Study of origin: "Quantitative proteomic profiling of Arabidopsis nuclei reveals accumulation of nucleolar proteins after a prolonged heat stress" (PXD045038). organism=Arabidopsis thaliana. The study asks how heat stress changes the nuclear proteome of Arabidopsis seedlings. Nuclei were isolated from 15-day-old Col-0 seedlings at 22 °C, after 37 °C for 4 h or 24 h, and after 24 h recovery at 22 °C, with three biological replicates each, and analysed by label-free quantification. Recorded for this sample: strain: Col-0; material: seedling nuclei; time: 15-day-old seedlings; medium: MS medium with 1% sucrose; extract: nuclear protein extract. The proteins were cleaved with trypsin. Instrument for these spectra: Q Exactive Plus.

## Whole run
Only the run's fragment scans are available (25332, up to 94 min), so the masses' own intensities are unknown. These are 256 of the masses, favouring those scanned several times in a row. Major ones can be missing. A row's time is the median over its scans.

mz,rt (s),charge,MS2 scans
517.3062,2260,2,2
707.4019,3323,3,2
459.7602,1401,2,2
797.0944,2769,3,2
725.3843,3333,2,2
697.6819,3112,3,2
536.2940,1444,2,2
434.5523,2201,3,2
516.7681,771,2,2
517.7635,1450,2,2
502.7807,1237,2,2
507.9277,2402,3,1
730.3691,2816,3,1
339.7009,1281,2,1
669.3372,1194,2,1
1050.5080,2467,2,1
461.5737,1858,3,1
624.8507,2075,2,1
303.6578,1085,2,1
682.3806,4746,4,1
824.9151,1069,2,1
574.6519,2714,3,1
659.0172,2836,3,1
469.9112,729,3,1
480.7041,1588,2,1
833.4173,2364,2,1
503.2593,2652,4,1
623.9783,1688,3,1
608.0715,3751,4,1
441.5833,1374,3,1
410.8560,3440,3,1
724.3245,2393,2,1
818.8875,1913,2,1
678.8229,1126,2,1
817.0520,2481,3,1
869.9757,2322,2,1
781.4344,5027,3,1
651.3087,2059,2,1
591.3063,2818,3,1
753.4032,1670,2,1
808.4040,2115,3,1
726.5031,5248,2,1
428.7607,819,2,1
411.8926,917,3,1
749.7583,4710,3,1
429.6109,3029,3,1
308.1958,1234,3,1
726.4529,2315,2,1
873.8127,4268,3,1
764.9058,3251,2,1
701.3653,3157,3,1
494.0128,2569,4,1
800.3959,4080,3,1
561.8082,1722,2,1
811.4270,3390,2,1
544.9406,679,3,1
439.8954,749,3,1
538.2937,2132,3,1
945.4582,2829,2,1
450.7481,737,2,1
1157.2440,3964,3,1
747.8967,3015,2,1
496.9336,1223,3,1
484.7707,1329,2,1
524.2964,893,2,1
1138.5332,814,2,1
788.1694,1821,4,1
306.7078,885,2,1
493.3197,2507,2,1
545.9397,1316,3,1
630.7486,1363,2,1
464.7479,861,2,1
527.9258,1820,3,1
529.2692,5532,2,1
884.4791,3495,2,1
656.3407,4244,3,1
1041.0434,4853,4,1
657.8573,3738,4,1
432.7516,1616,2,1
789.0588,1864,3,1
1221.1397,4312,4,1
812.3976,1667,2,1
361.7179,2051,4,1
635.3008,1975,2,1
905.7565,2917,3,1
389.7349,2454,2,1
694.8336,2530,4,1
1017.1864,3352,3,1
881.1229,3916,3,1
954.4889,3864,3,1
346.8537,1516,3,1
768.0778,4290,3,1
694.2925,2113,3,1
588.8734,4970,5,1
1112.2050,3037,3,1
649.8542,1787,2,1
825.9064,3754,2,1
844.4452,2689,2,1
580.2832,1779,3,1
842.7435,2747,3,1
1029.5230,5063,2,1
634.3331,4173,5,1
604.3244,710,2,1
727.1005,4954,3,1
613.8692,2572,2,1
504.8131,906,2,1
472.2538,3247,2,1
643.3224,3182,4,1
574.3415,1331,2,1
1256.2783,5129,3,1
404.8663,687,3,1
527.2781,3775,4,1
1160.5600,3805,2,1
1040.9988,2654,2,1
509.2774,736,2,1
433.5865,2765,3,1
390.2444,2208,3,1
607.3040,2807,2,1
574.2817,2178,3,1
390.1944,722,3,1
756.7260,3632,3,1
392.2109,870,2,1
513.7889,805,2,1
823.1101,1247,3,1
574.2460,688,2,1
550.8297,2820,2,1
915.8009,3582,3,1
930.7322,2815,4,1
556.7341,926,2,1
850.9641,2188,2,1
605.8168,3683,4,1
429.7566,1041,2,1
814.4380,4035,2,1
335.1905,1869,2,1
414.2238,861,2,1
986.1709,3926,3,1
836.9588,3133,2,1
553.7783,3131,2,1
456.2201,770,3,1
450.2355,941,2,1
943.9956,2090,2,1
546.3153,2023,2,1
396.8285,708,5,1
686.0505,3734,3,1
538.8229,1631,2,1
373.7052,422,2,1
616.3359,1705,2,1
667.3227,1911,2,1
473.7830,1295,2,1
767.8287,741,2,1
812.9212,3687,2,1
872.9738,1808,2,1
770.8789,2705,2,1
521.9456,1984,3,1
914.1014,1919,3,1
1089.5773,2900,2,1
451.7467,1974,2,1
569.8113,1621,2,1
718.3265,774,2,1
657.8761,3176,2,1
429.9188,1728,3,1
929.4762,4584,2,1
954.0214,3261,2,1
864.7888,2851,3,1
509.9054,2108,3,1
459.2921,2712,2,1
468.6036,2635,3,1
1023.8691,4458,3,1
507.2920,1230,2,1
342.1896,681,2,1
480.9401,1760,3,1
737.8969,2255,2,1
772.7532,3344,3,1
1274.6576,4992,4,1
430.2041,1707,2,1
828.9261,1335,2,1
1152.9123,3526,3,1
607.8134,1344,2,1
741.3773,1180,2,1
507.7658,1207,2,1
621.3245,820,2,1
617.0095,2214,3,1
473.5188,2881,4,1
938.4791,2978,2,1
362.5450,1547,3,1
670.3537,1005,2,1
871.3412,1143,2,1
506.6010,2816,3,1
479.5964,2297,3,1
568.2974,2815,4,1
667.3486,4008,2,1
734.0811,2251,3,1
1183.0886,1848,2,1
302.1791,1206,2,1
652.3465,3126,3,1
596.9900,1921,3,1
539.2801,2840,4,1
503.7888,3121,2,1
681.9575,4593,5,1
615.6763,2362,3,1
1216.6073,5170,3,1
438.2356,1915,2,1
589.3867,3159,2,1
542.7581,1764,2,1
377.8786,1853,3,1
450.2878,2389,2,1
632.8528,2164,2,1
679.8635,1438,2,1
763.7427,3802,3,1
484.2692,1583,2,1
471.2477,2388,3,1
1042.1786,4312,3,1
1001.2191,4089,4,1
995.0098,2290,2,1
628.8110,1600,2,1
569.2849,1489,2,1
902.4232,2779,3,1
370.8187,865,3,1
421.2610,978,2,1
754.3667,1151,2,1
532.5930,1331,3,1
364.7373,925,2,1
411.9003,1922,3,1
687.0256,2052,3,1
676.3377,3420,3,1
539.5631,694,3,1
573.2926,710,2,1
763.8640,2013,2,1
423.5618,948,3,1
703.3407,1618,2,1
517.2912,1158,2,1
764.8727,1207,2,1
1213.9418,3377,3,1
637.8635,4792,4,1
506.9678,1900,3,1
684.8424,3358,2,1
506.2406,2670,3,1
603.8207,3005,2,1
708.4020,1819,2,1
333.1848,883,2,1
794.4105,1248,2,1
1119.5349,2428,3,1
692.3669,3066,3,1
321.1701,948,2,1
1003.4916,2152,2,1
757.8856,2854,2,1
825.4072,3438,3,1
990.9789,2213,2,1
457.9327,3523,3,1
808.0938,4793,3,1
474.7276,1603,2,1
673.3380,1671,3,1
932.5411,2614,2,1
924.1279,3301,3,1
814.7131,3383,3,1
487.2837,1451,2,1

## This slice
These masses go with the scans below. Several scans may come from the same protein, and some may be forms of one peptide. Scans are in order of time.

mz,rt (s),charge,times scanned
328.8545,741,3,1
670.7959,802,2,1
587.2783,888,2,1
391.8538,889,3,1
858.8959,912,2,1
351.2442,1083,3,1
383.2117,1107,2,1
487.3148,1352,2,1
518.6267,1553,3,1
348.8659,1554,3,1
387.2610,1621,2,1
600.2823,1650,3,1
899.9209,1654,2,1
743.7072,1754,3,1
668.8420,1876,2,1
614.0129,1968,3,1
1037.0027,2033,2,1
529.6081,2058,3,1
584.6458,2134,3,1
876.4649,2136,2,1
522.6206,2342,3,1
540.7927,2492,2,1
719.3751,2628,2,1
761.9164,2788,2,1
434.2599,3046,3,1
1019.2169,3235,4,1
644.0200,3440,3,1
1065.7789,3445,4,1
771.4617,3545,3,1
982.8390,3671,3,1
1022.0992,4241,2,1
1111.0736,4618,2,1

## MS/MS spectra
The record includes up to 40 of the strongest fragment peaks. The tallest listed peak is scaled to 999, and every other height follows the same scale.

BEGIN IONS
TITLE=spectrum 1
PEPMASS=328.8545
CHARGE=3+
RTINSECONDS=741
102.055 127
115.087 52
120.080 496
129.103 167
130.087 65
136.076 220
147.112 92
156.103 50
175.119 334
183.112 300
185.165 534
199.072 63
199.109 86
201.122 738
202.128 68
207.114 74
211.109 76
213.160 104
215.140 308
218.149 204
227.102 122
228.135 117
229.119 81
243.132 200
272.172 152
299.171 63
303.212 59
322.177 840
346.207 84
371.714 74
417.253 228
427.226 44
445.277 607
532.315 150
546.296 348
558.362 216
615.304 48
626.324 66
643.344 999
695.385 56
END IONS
ID: LEVPENKR
How sure: secure
Peaks accounted for: 102.055 is Imm-E | 175.119 is y1 | 201.122 is int(EV-CO) | 202.128 is int(EV-CO) isotope | 215.140 is a2 | 227.102 is int(PE) | 229.119 is int(EV) | 243.132 is b2 | 303.212 is y2 | 322.177 is y5²⁺ | 371.714 is y6²⁺ | 417.253 is y3 | 427.226 is y7-H2O²⁺ | 546.296 is y4 | 626.324 is y5-NH3 | 643.344 is y5

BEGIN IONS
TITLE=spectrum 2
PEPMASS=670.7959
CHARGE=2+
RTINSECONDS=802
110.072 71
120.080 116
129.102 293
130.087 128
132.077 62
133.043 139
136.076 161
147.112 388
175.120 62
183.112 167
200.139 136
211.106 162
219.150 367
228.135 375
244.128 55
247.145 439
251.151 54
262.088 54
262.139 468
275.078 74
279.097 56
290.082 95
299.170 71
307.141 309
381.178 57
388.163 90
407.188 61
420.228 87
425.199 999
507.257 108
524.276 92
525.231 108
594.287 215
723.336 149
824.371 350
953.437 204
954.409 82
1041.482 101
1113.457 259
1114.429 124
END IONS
ID: LNC[Carbamidomethyl]ETESSLC[Carbamidomethyl]K
How sure: uncertain
Alternative assignments: INC[Carbamidomethyl]ETESSLC[Carbamidomethyl]K (uncertain)
These differ only by I and L, which have the same mass.
Peaks accounted for under the best match: 129.102 is y1-H2O | 130.087 is y1-NH3 | 133.043 is Imm-C(cam) | 147.112 is y1 | 200.139 is a2 | 211.106 is b2-NH3 | 228.135 is b2 | 262.088 is int(C[Carbamidomethyl]E-CO) | 275.078 is int(NC[Carbamidomethyl]) | 290.082 is int(C[Carbamidomethyl]E) | 307.141 is y2 | 388.163 is b3 | 420.228 is y3 | 507.257 is y4 | 594.287 is y5 | 723.336 is y6 | 824.371 is y7 | 953.437 is y8 | 1113.457 is y9

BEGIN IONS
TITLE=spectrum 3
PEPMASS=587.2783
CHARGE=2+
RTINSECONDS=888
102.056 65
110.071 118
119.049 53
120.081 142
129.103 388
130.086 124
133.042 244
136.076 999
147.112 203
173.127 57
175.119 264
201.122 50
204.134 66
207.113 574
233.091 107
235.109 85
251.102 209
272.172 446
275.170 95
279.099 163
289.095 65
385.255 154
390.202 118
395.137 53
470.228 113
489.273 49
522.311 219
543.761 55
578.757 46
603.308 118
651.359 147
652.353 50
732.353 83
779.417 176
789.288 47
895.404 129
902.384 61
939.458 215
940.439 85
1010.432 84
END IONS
ID: SFC[Carbamidomethyl]QEHLPR
How sure: secure
Peaks accounted for: 102.056 is Imm-E | 110.071 is Imm-H | 120.081 is Imm-F | 133.042 is Imm-C(cam) | 175.119 is y1 | 207.113 is a2 | 235.109 is b2 | 272.172 is y2 | 289.095 is int(C[Carbamidomethyl]Q) | 385.255 is y3 | 395.137 is b3 | 470.228 is y7²⁺ | 522.311 is y4 | 543.761 is y8²⁺ | 578.757 is parent-NH3²⁺ | 651.359 is y5 | 779.417 is y6 | 789.288 is b6 | 902.384 is b7 | 939.458 is y7
Likely interfering peptide: YDYENVDAGK, charge 2, m/z 587.26; its peaks: 147.112 is y1 | 204.134 is y2 | 275.170 is y3 | 279.099 is b2 | 390.202 is y4 | 603.308 is y6 | 732.353 is y7

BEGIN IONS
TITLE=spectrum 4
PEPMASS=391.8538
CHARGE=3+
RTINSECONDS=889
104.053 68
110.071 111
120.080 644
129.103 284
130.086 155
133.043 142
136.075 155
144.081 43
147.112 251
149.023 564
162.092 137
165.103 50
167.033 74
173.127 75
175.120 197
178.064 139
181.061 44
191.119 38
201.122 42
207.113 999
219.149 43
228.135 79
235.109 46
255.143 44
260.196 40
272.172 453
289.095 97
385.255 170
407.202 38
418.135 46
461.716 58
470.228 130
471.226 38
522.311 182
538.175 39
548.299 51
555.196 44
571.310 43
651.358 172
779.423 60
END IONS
The same neutral mass as scan 3, at another charge and at about the same time. Recurring here: that scan's b2, y1, y2, y3, y4, y5, y6 and y7²⁺.
ID: SFC[Carbamidomethyl]QEHLPR
How sure: secure
Peaks accounted for: 110.071 is Imm-H | 120.080 is Imm-F | 133.043 is Imm-C(cam) | 175.120 is y1 | 207.113 is a2 | 235.109 is b2 | 255.143 is y2-NH3 | 272.172 is y2 | 289.095 is int(C[Carbamidomethyl]Q) | 385.255 is y3 | 461.716 is y7-NH3²⁺ | 470.228 is y7²⁺ | 522.311 is y4 | 555.196 is int(C[Carbamidomethyl]QEH) | 651.358 is y5 | 779.423 is y6

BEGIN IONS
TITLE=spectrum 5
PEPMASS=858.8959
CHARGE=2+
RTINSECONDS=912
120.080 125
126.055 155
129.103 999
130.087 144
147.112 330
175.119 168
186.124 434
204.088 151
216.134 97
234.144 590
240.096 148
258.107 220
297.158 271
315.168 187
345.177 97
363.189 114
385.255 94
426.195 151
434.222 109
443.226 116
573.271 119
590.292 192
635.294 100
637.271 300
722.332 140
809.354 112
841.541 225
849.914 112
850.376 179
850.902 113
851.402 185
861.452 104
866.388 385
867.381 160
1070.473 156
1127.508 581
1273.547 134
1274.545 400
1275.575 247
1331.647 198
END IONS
ID: GKEQFGGFGSSSNAESK
How sure: secure
Peaks accounted for: 120.080 is Imm-F | 129.103 is y1-H2O | 130.087 is y1-NH3 | 147.112 is y1 | 186.124 is b2 | 216.134 is y2-H2O | 234.144 is y2 | 240.096 is int(EQ-H2O) | 258.107 is int(EQ) | 297.158 is b3-H2O | 315.168 is b3 | 345.177 is y3-H2O | 363.189 is y3 | 426.195 is b4-NH3 | 434.222 is y4 | 443.226 is b4 | 573.271 is b5-NH3 | 590.292 is b5 | 635.294 is y6 | 722.332 is y7 | 809.354 is y8 | 850.376 is parent-NH3²⁺ | 851.402 is b8 | 866.388 is y9 | 1070.473 is y11 | 1127.508 is y12 | 1274.545 is y13

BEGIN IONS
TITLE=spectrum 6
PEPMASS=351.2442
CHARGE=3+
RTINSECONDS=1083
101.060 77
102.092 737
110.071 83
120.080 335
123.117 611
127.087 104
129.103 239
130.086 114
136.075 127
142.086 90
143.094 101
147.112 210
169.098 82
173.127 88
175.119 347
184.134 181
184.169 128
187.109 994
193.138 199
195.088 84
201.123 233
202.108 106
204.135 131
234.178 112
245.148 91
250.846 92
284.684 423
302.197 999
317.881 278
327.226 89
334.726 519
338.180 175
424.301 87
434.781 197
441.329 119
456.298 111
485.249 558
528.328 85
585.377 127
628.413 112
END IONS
ID: none found

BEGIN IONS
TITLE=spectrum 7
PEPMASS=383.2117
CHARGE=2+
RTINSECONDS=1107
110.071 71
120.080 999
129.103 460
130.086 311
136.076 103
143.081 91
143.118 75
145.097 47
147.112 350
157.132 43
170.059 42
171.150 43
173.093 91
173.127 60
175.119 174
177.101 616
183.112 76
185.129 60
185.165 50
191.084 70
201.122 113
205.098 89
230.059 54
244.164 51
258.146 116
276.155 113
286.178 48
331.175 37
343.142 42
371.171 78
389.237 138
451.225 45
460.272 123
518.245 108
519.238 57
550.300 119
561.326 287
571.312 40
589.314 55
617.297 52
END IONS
ID: GFTALEK
How sure: probable
Peaks accounted for: 120.080 is Imm-F | 129.103 is y1-H2O | 130.086 is y1-NH3 | 145.097 is int(TA-CO) | 147.112 is y1 | 157.132 is int(AL-CO) | 173.093 is int(TA) | 177.101 is a2 | 185.129 is int(AL) | 205.098 is b2 | 258.146 is y2-H2O | 276.155 is y2 | 286.178 is int(TAL) | 389.237 is y3 | 460.272 is y4 | 561.326 is y5

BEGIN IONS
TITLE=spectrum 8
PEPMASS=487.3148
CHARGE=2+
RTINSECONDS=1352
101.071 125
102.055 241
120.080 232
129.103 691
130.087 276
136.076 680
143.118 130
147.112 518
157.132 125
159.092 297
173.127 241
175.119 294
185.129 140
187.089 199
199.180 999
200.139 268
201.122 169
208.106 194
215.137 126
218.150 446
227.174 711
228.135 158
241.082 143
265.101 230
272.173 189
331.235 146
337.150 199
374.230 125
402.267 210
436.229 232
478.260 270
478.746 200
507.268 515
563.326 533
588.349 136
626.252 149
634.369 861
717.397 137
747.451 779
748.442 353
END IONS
ID: LLIAYKPR
How sure: secure
Peaks accounted for: 136.076 is Imm-Y | 157.132 is int(IA-CO) | 175.119 is y1 | 185.129 is int(IA) | 199.180 is a2 | 227.174 is b2 | 272.173 is y2 | 374.230 is y6²⁺ | 563.326 is y4 | 634.369 is y5 | 747.451 is y6

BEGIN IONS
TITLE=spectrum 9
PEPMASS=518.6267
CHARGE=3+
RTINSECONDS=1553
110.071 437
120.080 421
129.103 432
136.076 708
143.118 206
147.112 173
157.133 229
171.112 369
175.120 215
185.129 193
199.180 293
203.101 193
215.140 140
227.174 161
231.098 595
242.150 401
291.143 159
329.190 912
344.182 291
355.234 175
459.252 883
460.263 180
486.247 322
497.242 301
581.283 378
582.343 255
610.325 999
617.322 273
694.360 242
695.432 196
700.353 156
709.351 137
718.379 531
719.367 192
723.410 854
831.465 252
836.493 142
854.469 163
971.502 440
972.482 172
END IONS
ID: ERPNLLITGTPGTGK
How sure: secure
Peaks accounted for: 129.103 is y1-H2O | 147.112 is y1 | 459.252 is y5 | 460.263 is b8-H2O²⁺ | 497.242 is b4 | 610.325 is b5 | 617.322 is y7 | 700.353 is y8-H2O | 723.410 is b6 | 836.493 is b7

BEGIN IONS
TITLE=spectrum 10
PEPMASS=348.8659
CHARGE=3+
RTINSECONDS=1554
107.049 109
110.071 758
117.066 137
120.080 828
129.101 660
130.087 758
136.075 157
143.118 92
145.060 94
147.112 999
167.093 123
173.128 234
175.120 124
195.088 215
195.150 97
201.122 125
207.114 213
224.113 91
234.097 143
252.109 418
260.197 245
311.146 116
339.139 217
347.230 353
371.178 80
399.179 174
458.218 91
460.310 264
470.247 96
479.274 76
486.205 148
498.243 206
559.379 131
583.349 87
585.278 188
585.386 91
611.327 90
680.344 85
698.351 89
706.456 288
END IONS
ID: SGGHFVISIK
How sure: secure
Peaks accounted for: 110.071 is Imm-H | 117.066 is a2 | 120.080 is Imm-F | 129.101 is y1-H2O | 130.087 is y1-NH3 | 145.060 is b2 | 147.112 is y1 | 167.093 is int(GH-CO) | 173.128 is int(IS-CO) | 195.088 is int(GH) | 201.122 is int(IS) | 252.109 is int(GGH) | 260.197 is y2 | 311.146 is a4 | 339.139 is b4 | 347.230 is y3 | 399.179 is int(GGHF) | 460.310 is y4 | 479.274 is y9²⁺ | 486.205 is b5 | 559.379 is y5 | 585.278 is b6 | 680.344 is b7-H2O | 698.351 is b7 | 706.456 is y6

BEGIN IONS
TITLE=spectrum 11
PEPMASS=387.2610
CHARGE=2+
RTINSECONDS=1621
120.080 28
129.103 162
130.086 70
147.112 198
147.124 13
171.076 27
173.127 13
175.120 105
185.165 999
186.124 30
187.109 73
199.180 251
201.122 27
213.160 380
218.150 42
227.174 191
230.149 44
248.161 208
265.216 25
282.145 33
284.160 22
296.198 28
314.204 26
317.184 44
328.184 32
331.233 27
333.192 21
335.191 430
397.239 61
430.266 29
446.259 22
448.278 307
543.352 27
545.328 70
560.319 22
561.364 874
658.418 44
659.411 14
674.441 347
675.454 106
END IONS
ID: VLLLSTK
How sure: secure
Peaks accounted for: 129.103 is y1-H2O | 130.086 is y1-NH3 | 147.112 is y1 | 173.127 is int(LS-CO) | 185.165 is a2 | 199.180 is int(LL-CO) | 201.122 is int(LS) | 213.160 is b2 | 227.174 is int(LL) | 230.149 is y2-H2O | 248.161 is y2 | 317.184 is y3-H2O | 335.191 is y3 | 430.266 is y4-H2O | 448.278 is y4 | 543.352 is y5-H2O | 561.364 is y5 | 674.441 is y6

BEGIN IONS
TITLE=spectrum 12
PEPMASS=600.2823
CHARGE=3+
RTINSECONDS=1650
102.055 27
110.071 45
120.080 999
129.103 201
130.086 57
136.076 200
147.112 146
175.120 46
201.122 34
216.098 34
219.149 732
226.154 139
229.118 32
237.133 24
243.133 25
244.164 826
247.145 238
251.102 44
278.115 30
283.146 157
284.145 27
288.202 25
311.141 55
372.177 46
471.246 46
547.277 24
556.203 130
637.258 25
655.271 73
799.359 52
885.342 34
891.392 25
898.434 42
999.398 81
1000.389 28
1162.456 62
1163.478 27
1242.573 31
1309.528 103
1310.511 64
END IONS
ID: FVFYNTEVHDTSDPK
How sure: secure
Peaks accounted for: 102.055 is Imm-E | 110.071 is Imm-H | 120.080 is Imm-F | 129.103 is y1-H2O | 130.086 is y1-NH3 | 136.076 is Imm-Y | 147.112 is y1 | 201.122 is int(EV-CO) | 216.098 is int(NT) | 219.149 is a2 | 226.154 is y2-H2O | 229.118 is int(EV) | 244.164 is y2 | 247.145 is b2 | 278.115 is int(YN) | 283.146 is int(FY-CO) | 311.141 is int(FY) | 547.277 is y5 | 799.359 is y7 | 898.434 is y8 | 1242.573 is y11

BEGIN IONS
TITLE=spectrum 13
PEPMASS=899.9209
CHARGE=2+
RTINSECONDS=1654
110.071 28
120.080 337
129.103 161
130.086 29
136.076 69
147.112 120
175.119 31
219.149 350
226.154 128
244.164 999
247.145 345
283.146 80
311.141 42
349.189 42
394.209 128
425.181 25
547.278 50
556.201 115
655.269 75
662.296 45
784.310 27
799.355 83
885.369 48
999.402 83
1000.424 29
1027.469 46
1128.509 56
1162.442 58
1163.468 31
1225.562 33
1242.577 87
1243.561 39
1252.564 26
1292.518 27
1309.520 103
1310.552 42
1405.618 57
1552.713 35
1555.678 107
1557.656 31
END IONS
Same neutral mass as scan 12, in a different charge state and at about the same time. The peaks in common include that scan's b2, y1, y2, y5, y7 and y11.
ID: FVFYNTEVHDTSDPK
How sure: secure
Peaks accounted for: 110.071 is Imm-H | 120.080 is Imm-F | 129.103 is y1-H2O | 130.086 is y1-NH3 | 136.076 is Imm-Y | 147.112 is y1 | 219.149 is a2 | 226.154 is y2-H2O | 244.164 is y2 | 247.145 is b2 | 283.146 is int(FY-CO) | 311.141 is int(FY) | 394.209 is b3 | 425.181 is int(FYN) | 547.278 is y5 | 662.296 is y6 | 799.355 is y7 | 1027.469 is y9 | 1128.509 is y10 | 1242.577 is y11 | 1252.564 is b10 | 1405.618 is y12 | 1552.713 is y13 | 1555.678 is b13

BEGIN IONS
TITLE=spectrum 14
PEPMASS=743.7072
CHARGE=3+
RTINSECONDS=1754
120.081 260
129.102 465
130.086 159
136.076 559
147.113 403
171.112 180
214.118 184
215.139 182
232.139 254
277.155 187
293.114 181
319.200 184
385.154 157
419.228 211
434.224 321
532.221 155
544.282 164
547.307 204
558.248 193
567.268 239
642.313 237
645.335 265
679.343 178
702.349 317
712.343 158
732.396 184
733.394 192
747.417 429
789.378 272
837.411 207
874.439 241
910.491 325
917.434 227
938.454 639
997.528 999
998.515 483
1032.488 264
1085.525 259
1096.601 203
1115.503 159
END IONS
ID: RQASTTGSQDTVSYSLLDATK
How sure: secure
Peaks accounted for: 129.102 is y1-H2O | 130.086 is y1-NH3 | 136.076 is Imm-Y | 147.113 is y1 | 319.200 is y3 | 434.224 is y4 | 544.282 is b5 | 547.307 is y5 | 558.248 is b11-H2O²⁺ | 567.268 is b11²⁺ | 645.335 is b6 | 702.349 is b7 | 712.343 is y13-NH3²⁺ | 747.417 is y7 | 789.378 is b8 | 910.491 is y8 | 917.434 is b9 | 997.528 is y9 | 1032.488 is b10 | 1096.601 is y10 | 1115.503 is b11-H2O

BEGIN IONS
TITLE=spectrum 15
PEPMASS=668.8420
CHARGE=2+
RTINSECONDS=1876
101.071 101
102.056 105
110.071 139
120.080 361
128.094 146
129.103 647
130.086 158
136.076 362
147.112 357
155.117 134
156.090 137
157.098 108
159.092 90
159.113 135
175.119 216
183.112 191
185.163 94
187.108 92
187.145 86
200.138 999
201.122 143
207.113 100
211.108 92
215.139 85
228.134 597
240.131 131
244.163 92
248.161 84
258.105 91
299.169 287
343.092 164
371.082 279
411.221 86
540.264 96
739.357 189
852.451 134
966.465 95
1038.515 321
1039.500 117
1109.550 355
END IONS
ID: NLAGEIAQEYTK
How sure: secure
Peaks accounted for: 101.071 is Imm-Q | 102.056 is Imm-E | 129.103 is y1-H2O | 130.086 is y1-NH3 | 136.076 is Imm-Y | 147.112 is y1 | 200.138 is a2 | 211.108 is b2-NH3 | 228.134 is b2 | 248.161 is y2 | 299.169 is b3 | 411.221 is y3 | 540.264 is y4 | 739.357 is y6 | 852.451 is y7 | 1038.515 is y9 | 1109.550 is y10

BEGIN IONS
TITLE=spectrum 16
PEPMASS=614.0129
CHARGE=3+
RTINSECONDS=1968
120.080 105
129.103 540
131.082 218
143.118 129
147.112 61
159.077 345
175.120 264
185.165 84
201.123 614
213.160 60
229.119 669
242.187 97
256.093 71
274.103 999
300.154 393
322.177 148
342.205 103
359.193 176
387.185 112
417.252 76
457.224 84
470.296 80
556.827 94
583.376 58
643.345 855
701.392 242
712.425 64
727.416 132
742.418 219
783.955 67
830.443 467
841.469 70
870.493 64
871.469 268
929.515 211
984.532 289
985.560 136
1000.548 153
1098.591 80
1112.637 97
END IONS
Against scan 1, this peptide measures about 855.48 Da heavier. Recurring here: scan 1's y1, y3, y5 and y5²⁺. Moved by the same mass: that scan's b2 to 1098.591 (b10 here).
ID: TGDIVEIKLEVPENKR
How sure: secure
Peaks accounted for: 131.082 is a2 | 159.077 is b2 | 175.120 is y1 | 185.165 is int(IV-CO) | 201.123 is int(DI-CO) | 213.160 is int(IV) | 229.119 is int(DI) | 242.187 is int(IK) | 256.093 is b3-H2O | 274.103 is b3 | 322.177 is y5²⁺ | 359.193 is a4 | 387.185 is b4 | 417.252 is y3 | 457.224 is int(DIVE) | 470.296 is int(VEIK) | 556.827 is y9²⁺ | 643.345 is y5 | 727.416 is y12²⁺ | 742.418 is y6 | 783.955 is y13²⁺ | 841.469 is y14²⁺ | 871.469 is y7 | 984.532 is y8 | 1098.591 is b10 | 1112.637 is y9

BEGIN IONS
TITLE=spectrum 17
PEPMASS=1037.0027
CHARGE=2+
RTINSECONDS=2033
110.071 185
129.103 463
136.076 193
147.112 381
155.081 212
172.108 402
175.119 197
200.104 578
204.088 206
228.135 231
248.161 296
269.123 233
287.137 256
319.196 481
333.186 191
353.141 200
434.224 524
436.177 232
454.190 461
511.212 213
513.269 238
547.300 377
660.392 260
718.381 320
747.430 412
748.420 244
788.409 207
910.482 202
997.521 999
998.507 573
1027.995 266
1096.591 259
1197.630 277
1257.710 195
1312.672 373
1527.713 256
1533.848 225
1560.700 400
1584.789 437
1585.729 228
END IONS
Compared with scan 14, this peptide measures about 156.11 Da lighter. Shared peaks include scan 14's y1, y3, y4, y5, y7, y8, y9 and y10.
ID: QASTTGSQDTVSYSLLDATK
How sure: secure
Peaks accounted for: 129.103 is y1-H2O | 136.076 is Imm-Y | 147.112 is y1 | 172.108 is a2 | 200.104 is b2 | 248.161 is y2 | 269.123 is b3-H2O | 287.137 is b3 | 319.196 is y3 | 434.224 is y4 | 547.300 is y5 | 660.392 is y6 | 747.430 is y7 | 910.482 is y8 | 997.521 is y9 | 1027.995 is parent-H2O²⁺ | 1096.591 is y10 | 1197.630 is y11 | 1312.672 is y12 | 1584.789 is y15

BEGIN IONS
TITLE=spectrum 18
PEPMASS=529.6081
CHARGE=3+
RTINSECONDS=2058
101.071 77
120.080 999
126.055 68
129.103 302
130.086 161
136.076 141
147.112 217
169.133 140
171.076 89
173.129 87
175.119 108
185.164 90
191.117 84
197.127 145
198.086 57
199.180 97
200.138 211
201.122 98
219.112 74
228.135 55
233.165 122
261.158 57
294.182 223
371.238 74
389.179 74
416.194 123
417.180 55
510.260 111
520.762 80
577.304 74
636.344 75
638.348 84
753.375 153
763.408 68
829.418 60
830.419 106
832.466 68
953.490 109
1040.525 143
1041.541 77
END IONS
ID: QSAFLSSLDKSEFK
How sure: secure
Peaks accounted for: 101.071 is a1 | 120.080 is Imm-F | 129.103 is y1-H2O | 130.086 is y1-NH3 | 147.112 is y1 | 173.129 is int(LS-CO) | 191.117 is int(AF-CO) | 198.086 is b2-H2O | 201.122 is int(LS) | 219.112 is int(AF) | 233.165 is int(FL-CO) | 261.158 is int(FL) | 294.182 is y2 | 416.194 is b4-H2O | 417.180 is b4-NH3 | 510.260 is y4 | 520.762 is y9²⁺ | 577.304 is y10²⁺ | 638.348 is y5 | 753.375 is y6 | 953.490 is y8 | 1040.525 is y9

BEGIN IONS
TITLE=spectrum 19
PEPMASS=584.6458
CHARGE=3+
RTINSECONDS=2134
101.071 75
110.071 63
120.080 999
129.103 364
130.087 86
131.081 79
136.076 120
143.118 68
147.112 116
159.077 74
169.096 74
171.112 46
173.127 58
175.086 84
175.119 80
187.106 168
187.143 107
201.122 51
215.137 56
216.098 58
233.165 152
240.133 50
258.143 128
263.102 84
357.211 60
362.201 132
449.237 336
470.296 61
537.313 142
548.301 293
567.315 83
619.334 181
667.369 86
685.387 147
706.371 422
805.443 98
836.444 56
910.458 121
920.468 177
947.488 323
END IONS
ID: KIDLNTFDVSAVSSQK
How sure: secure
Peaks accounted for: 101.071 is Imm-Q | 120.080 is Imm-F | 129.103 is y1-H2O | 130.087 is y1-NH3 | 131.081 is int(SA-CO) | 143.118 is int(AV-CO) | 147.112 is y1 | 159.077 is int(SA) | 169.096 is int(VS-H2O) | 171.112 is int(AV) | 187.106 is int(VS) | 216.098 is int(NT) | 258.143 is y2-NH3 | 263.102 is int(FD) | 357.211 is b3 | 362.201 is y3 | 449.237 is y4 | 470.296 is b4 | 548.301 is y5 | 567.315 is b5-NH3 | 619.334 is y6 | 667.369 is b6-H2O | 685.387 is b6 | 706.371 is y7 | 805.443 is y8 | 920.468 is y9 | 947.488 is b8

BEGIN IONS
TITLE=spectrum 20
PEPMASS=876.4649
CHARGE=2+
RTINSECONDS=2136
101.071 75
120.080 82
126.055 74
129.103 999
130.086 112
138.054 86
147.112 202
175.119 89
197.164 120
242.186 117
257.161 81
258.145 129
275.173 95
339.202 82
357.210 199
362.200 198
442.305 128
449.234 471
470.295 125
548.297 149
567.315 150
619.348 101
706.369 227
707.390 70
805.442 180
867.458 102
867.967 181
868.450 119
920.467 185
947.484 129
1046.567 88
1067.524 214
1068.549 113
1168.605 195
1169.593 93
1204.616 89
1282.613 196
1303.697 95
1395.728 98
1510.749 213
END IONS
Same neutral mass as scan 19, at another charge and at about the same time. Shared peaks include that scan's y1, y3, y4, y5, y6, y7, y8 and y9.
ID: KIDLNTFDVSAVSSQK
How sure: secure
Peaks accounted for: 101.071 is Imm-Q | 120.080 is Imm-F | 129.103 is y1-H2O | 130.086 is y1-NH3 | 147.112 is y1 | 242.186 is b2 | 257.161 is y2-H2O | 258.145 is y2-NH3 | 275.173 is y2 | 339.202 is b3-H2O | 357.210 is b3 | 362.200 is y3 | 442.305 is a4 | 449.234 is y4 | 470.295 is b4 | 548.297 is y5 | 567.315 is b5-NH3 | 619.348 is y6 | 706.369 is y7 | 805.442 is y8 | 867.458 is parent-H2O²⁺ | 920.467 is y9 | 947.484 is b8 | 1046.567 is b9 | 1067.524 is y10 | 1168.605 is y11 | 1204.616 is b11 | 1282.613 is y12 | 1303.697 is b12 | 1395.728 is y13 | 1510.749 is y14

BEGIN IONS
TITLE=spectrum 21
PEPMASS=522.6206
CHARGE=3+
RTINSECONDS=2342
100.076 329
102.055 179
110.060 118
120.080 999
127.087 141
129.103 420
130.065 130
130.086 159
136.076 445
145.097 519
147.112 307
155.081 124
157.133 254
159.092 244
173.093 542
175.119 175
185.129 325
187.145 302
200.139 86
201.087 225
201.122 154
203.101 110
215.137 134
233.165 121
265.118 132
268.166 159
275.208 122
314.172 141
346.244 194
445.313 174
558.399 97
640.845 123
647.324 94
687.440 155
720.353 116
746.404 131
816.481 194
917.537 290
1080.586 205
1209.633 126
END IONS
ID: ATLAEYTEELVAKK
How sure: secure
Peaks accounted for: 102.055 is Imm-E | 129.103 is y1-H2O | 130.086 is y1-NH3 | 136.076 is Imm-Y | 145.097 is a2 | 147.112 is y1 | 155.081 is b2-H2O | 157.133 is int(LA-CO) | 173.093 is b2 | 185.129 is int(LA) | 187.145 is int(TL-CO) | 200.139 is int(AK) | 201.087 is int(AE) | 215.137 is int(TL) | 265.118 is int(YT) | 268.166 is b3-H2O | 275.208 is y2 | 314.172 is int(LAE) | 346.244 is y3 | 445.313 is y4 | 558.399 is y5 | 640.845 is y11²⁺ | 687.440 is y6 | 816.481 is y7 | 917.537 is y8 | 1080.586 is y9 | 1209.633 is y10

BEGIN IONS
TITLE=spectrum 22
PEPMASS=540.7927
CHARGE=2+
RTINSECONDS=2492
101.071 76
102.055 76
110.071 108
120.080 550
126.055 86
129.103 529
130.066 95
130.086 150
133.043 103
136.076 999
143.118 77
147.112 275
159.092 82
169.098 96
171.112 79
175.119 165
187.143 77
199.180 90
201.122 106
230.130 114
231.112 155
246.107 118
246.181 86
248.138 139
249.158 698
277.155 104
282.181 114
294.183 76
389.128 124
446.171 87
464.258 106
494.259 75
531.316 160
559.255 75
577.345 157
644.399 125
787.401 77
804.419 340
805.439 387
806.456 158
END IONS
ID: YIC[Carbamidomethyl]IGDLVK
How sure: secure
Peaks accounted for: 129.103 is y1-H2O | 130.086 is y1-NH3 | 133.043 is Imm-C(cam) | 136.076 is Imm-Y | 143.118 is int(IG-CO) | 147.112 is y1 | 171.112 is int(IG) | 246.181 is y2 | 249.158 is a2 | 277.155 is b2 | 446.171 is int(C[Carbamidomethyl]IGD) | 531.316 is y5 | 644.399 is y6 | 787.401 is y7-NH3 | 804.419 is y7

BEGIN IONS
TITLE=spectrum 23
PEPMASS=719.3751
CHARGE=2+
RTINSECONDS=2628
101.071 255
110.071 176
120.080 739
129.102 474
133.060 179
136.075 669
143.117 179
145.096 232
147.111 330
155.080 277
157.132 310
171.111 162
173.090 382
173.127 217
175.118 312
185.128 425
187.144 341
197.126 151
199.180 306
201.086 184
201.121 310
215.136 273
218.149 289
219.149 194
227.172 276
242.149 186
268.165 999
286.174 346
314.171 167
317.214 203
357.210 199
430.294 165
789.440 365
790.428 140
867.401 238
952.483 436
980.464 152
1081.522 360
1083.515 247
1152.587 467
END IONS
Compared with scan 21, the neutral mass is about 128.10 Da lighter. Recurring here: that scan's b2 and y1. Shifted by that mass: that scan's y4 to 317.214 (y3 here), y5 to 430.294 (y4 here), y8 to 789.440 (y7 here), y9 to 952.483 (y8 here), y10 to 1081.522 (y9 here).
ID: ATLAEYTEELVAK
How sure: secure
Peaks accounted for: 129.102 is y1-H2O | 136.075 is Imm-Y | 143.117 is int(VA-CO) | 145.096 is a2 | 147.111 is y1 | 155.080 is b2-H2O | 157.132 is int(LA-CO) | 171.111 is int(VA) | 173.090 is b2 | 185.128 is int(LA) | 187.144 is int(TL-CO) | 197.126 is int(TL-H2O) | 201.086 is int(AE) | 201.121 is y2-NH3 | 215.136 is int(TL) | 218.149 is y2 | 268.165 is b3-H2O | 286.174 is b3 | 314.171 is int(LAE) | 317.214 is y3 | 357.210 is b4 | 430.294 is y4 | 789.440 is y7 | 952.483 is y8 | 1081.522 is y9 | 1152.587 is y10

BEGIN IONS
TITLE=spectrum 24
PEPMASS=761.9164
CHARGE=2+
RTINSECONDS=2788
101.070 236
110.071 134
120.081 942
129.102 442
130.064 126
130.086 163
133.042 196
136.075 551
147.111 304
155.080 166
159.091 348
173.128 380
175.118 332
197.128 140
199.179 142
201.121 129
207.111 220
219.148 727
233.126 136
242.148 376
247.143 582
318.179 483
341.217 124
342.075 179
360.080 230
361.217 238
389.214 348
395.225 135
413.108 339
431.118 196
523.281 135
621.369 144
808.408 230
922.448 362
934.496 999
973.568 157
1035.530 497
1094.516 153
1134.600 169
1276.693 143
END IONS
ID: FVAAVLNGDIQFTK
How sure: secure
Peaks accounted for: 101.070 is Imm-Q | 120.081 is Imm-F | 129.102 is y1-H2O | 130.086 is y1-NH3 | 147.111 is y1 | 219.148 is a2 | 242.148 is int(IQ) | 247.143 is b2 | 318.179 is b3 | 341.217 is int(VAAV) | 361.217 is a4 | 389.214 is b4 | 395.225 is y3 | 523.281 is y4 | 808.408 is y7 | 922.448 is y8 | 1035.530 is y9 | 1134.600 is y10 | 1276.693 is y12

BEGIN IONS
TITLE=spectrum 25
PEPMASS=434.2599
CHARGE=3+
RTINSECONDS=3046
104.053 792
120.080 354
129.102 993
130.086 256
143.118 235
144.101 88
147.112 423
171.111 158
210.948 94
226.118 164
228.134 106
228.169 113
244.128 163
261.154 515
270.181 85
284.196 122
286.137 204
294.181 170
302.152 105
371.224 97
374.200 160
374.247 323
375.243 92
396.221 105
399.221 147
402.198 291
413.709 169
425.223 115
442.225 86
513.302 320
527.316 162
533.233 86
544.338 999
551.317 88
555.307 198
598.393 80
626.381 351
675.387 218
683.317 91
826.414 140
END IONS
ID: VKLGDIMGLLNK
How sure: secure
Peaks accounted for: 104.053 is Imm-M | 129.102 is y1-H2O | 130.086 is y1-NH3 | 143.118 is int(LG-CO) | 147.112 is y1 | 171.111 is int(LG) | 228.134 is int(LN) | 228.169 is b2 | 244.128 is y2-NH3 | 261.154 is y2 | 284.196 is int(GLL) | 286.137 is int(LGD) | 302.152 is int(IMG) | 374.247 is y3 | 399.221 is b8-NH3²⁺ | 513.302 is b5 | 527.316 is y5-NH3 | 544.338 is y5 | 598.393 is a6 | 626.381 is b6 | 675.387 is y6

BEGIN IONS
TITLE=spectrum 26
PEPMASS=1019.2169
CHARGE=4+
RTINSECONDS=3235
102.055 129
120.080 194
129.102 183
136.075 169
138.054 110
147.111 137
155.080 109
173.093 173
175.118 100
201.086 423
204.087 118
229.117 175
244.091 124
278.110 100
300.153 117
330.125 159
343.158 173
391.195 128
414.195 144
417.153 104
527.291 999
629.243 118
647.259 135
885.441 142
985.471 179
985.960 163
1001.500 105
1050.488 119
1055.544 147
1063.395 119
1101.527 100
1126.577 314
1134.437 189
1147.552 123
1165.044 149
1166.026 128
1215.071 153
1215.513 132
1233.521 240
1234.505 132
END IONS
ID: AEESTEGETEAVVENAVETEAEGEGEATVAAEEAKPPWK
How sure: probable
Peaks accounted for: 102.055 is Imm-E | 129.102 is y1-H2O | 147.111 is y1 | 173.093 is a2 | 201.086 is b2 | 229.117 is int(VE) | 244.091 is int(EN) | 300.153 is int(EAV) | 330.125 is b3 | 343.158 is int(VEN) | 414.195 is int(VENA) | 417.153 is b4 | 527.291 is y4 | 629.243 is b6-H2O | 647.259 is b6 | 885.441 is y17²⁺ | 985.471 is y19²⁺ | 1055.544 is y9 | 1063.395 is b10 | 1126.577 is y10 | 1134.437 is b11 | 1165.044 is y22²⁺ | 1215.513 is b12-H2O | 1233.521 is b12

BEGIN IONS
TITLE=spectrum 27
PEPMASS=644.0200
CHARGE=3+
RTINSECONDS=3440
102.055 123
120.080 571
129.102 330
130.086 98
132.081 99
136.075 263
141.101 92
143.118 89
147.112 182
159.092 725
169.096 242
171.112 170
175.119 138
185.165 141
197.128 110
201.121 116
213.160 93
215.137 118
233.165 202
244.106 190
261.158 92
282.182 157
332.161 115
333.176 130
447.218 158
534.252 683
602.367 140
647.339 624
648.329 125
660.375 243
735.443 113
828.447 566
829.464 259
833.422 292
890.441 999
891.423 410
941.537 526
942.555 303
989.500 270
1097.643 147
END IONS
ID: LGVDKFPAIVGWLSNGEK
How sure: secure
Peaks accounted for: 102.055 is Imm-E | 120.080 is Imm-F | 129.102 is y1-H2O | 130.086 is y1-NH3 | 141.101 is int(PA-CO) | 143.118 is a2 | 147.112 is y1 | 159.092 is Imm-W | 169.096 is int(PA) | 171.112 is b2 | 185.165 is int(IV-CO) | 213.160 is int(IV) | 244.106 is int(GW) | 282.182 is int(PAI) | 333.176 is y3 | 447.218 is y4 | 534.252 is y5 | 647.339 is y6 | 660.375 is b6 | 828.447 is b8 | 833.422 is y7 | 890.441 is y8 | 941.537 is b9 | 989.500 is y9 | 1097.643 is b11

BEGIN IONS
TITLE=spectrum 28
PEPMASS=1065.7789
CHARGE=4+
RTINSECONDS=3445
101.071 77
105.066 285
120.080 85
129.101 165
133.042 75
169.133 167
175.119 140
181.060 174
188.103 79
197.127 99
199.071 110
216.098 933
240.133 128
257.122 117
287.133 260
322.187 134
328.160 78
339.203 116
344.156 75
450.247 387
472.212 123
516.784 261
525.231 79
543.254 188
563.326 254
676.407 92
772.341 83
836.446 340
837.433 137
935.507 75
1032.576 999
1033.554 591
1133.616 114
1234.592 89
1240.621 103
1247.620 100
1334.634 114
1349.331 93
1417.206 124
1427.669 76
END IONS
ID: SQAGQAPNESSEKIPLLSRPNFDSIC[Carbamidomethyl]GENTPVC[Carbamidomethyl]IIGAFR
How sure: probable
Peaks accounted for: 101.071 is Imm-Q | 120.080 is Imm-F | 133.042 is Imm-C(cam) | 169.133 is int(PV-CO) | 175.119 is y1 | 188.103 is a2 | 197.127 is int(PV) | 199.071 is b2-NH3 | 216.098 is b2 | 257.122 is int(QAG) | 287.133 is b3 | 322.187 is y2 | 328.160 is int(AGQA) | 344.156 is b4 | 450.247 is y4 | 472.212 is b5 | 516.784 is y9²⁺ | 525.231 is b6-H2O | 543.254 is b6 | 563.326 is y5 | 676.407 is y6 | 836.446 is y7 | 935.507 is y8 | 1032.576 is y9 | 1133.616 is y10 | 1417.206 is y25²⁺ | 1427.669 is b14

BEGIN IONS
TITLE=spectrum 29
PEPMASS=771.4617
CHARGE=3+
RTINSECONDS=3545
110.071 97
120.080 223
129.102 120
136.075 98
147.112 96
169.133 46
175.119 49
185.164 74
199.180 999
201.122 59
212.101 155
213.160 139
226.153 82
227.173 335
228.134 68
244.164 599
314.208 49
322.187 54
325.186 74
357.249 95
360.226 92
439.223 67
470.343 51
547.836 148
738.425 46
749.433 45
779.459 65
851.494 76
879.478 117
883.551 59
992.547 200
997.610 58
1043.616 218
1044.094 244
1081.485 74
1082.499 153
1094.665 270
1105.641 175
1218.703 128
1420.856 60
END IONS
ID: LLSGVTIAHGGVLPNINSVLLPK
How sure: secure
Peaks accounted for: 110.071 is Imm-H | 129.102 is y1-H2O | 147.112 is y1 | 185.164 is int(VL-CO) | 199.180 is a2 | 201.122 is int(LS) | 213.160 is int(VL) | 226.153 is y2-H2O | 227.173 is b2 | 228.134 is int(NI) | 244.164 is y2 | 314.208 is b3 | 322.187 is int(IAH) | 325.186 is int(LPN) | 357.249 is y3 | 470.343 is y4 | 547.836 is y10²⁺ | 779.459 is y15²⁺ | 883.551 is y8 | 997.610 is y9 | 1043.616 is y21²⁺ | 1094.665 is y10 | 1105.641 is b12 | 1218.703 is b13 | 1420.856 is y14

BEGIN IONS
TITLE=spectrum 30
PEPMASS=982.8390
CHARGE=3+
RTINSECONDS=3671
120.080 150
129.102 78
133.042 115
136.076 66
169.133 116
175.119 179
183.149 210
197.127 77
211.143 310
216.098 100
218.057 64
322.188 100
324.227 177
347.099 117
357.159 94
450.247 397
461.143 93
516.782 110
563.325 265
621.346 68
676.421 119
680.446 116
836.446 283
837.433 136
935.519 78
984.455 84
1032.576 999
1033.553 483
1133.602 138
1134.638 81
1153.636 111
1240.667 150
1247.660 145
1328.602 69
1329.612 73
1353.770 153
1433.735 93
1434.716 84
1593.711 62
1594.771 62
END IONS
Against scan 28, the neutral mass is about 1313.59 Da lighter. The peaks in common include that scan's y4, y5, y6, y7, y8, y9, y9²⁺ and y10.
ID: IPLLSRPNFDSIC[Carbamidomethyl]GENTPVC[Carbamidomethyl]IIGAFR
How sure: secure
Peaks accounted for: 120.080 is Imm-F | 133.042 is Imm-C(cam) | 169.133 is int(PV-CO) | 175.119 is y1 | 183.149 is a2 | 197.127 is int(PV) | 211.143 is b2 | 216.098 is int(NT) | 218.057 is int(C[Carbamidomethyl]G) | 322.188 is y2 | 324.227 is b3 | 357.159 is int(PVC[Carbamidomethyl]) | 450.247 is y4 | 461.143 is int(C[Carbamidomethyl]GEN) | 516.782 is y9²⁺ | 563.325 is y5 | 676.421 is y6 | 680.446 is b6 | 836.446 is y7 | 935.519 is y8 | 1032.576 is y9 | 1133.602 is y10 | 1153.636 is b10 | 1240.667 is b11 | 1247.660 is y11 | 1353.770 is b12 | 1433.735 is y13

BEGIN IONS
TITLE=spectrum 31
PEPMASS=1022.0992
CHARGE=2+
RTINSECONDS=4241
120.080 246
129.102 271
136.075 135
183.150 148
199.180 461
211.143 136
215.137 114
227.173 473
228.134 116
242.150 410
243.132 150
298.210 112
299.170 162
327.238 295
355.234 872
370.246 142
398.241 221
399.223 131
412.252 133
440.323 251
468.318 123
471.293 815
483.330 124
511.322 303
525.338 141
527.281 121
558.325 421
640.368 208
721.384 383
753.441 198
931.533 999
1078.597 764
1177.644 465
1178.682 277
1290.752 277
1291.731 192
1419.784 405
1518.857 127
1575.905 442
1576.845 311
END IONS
ID: IIAGIGVEIVFPIYSPNIK
How sure: secure
Peaks accounted for: 120.080 is Imm-F | 129.102 is y1-H2O | 136.075 is Imm-Y | 183.150 is int(PI-CO) | 199.180 is a2 | 211.143 is int(PI) | 215.137 is int(EI-CO) | 227.173 is b2 | 228.134 is int(NI) | 242.150 is int(IAG) | 243.132 is int(EI) | 298.210 is b3 | 299.170 is int(AGIG) | 327.238 is a4 | 355.234 is b4 | 399.223 is int(IGVE) | 440.323 is a5 | 468.318 is b5 | 471.293 is y4 | 525.338 is b6 | 558.325 is y5 | 721.384 is y6 | 753.441 is b8 | 931.533 is y8 | 1078.597 is y9 | 1177.644 is y10 | 1290.752 is y11 | 1419.784 is y12 | 1518.857 is y13 | 1575.905 is y14

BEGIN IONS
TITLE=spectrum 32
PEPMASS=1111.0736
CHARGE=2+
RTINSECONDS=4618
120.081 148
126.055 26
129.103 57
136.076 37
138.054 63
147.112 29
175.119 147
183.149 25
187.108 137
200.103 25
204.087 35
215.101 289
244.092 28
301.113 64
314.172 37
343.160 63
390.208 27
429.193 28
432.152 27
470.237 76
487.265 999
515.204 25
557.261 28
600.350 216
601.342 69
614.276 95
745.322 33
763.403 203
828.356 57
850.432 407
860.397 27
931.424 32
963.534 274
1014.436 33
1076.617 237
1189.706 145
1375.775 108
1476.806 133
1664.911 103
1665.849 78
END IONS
ID: DVVDQGMTWLLLSYLPSQR
How sure: secure
Peaks accounted for: 136.076 is Imm-Y | 175.119 is y1 | 187.108 is a2 | 215.101 is b2 | 244.092 is int(DQ) | 301.113 is int(DQG) | 314.172 is b3 | 343.160 is int(VDQ) | 390.208 is y3 | 429.193 is b4 | 470.237 is y4-NH3 | 487.265 is y4 | 557.261 is b5 | 600.350 is y5 | 614.276 is b6 | 745.322 is b7 | 763.403 is y6 | 828.356 is b8-H2O | 850.432 is y7 | 963.534 is y8 | 1014.436 is b9-H2O | 1076.617 is y9 | 1189.706 is y10 | 1375.775 is y11 | 1476.806 is y12 | 1664.911 is y14

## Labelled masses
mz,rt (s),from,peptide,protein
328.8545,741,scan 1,LEVPENKR,At5g47190 (or a close relative)
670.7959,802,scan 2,LNC[Carbamidomethyl]ETESSLC[Carbamidomethyl]K (I or L uncertain),ERDJ3A
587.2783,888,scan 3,SFC[Carbamidomethyl]QEHLPR,ERDJ3A
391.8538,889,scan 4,SFC[Carbamidomethyl]QEHLPR,ERDJ3A
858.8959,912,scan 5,GKEQFGGFGSSSNAESK,ERDJ3A
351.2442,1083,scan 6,unassigned,-
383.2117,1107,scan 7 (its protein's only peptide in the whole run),GFTALEK,GSTZ1 (or a close relative) (rests on one peptide)
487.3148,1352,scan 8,LLIAYKPR,ERDJ3A
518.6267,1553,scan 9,ERPNLLITGTPGTGK,AAK6
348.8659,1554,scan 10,SGGHFVISIK,FIB2
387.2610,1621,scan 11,VLLLSTK,ERDJ3A
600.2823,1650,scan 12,FVFYNTEVHDTSDPK,ERDJ3A
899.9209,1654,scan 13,FVFYNTEVHDTSDPK,ERDJ3A
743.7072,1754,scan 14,RQASTTGSQDTVSYSLLDATK,ERDJ3A
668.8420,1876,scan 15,NLAGEIAQEYTK,RPN1A
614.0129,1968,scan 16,TGDIVEIKLEVPENKR,At5g47190 (or a close relative)
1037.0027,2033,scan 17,QASTTGSQDTVSYSLLDATK,ERDJ3A
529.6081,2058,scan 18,QSAFLSSLDKSEFK,ERDJ3A
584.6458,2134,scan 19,KIDLNTFDVSAVSSQK,ERDJ3A
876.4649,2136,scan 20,KIDLNTFDVSAVSSQK,ERDJ3A
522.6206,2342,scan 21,ATLAEYTEELVAKK,ERDJ3A
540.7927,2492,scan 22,YIC[Carbamidomethyl]IGDLVK,AAK6
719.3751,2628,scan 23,ATLAEYTEELVAK,ERDJ3A
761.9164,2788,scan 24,FVAAVLNGDIQFTK,ERDJ3A
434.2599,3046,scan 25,VKLGDIMGLLNK,At5g47190
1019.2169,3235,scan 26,AEESTEGETEAVVENAVETEAEGEGEATVAAEEAKPPWK,At5g47190
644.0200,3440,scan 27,LGVDKFPAIVGWLSNGEK,ERDJ3A
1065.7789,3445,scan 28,SQAGQAPNESSEKIPLLSRPNFDSIC[Carbamidomethyl]GENTPVC[Carbamidomethyl]IIGAFR,ERDJ3A
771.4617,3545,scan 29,LLSGVTIAHGGVLPNINSVLLPK,At5g59870
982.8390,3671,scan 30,IPLLSRPNFDSIC[Carbamidomethyl]GENTPVC[Carbamidomethyl]IIGAFR,ERDJ3A
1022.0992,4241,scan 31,IIAGIGVEIVFPIYSPNIK,At5g47190 (or a close relative)
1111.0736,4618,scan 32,DVVDQGMTWLLLSYLPSQR,ERDJ3A

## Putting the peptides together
- Scans 1, 16, 25, 26 and 31: 5 peptides of Large ribosomal subunit protein bL19cy (At5g47190, Q8RXX5). These scans cover residues 72-110, 113-124, 141-156 and 182-200 of its 229 residues. 3 of the peptides could also come from a close relative.
- Scans 2, 3, 4, 5, 8, 11, 12, 13, 14, 17, 18, 19, 20, 21, 23, 24, 27, 28, 30 and 32: 17 peptides of DnaJ protein ERDJ3A (ERDJ3A, Q9SR96). These scans cover residues 169-185, 205-223, 248-258, 281-294, 297-305, 309-324, 328-334, 352-366, 370-387, 424-462, 485-519, 525-532 and 551-564 of its 572 residues.
- Scans 9 and 22: 2 peptides of Adenylate kinase isoenzyme 6 homolog (AAK6, Q9FJI1). These scans cover residues 12-26 and 41-49 of its 178 residues.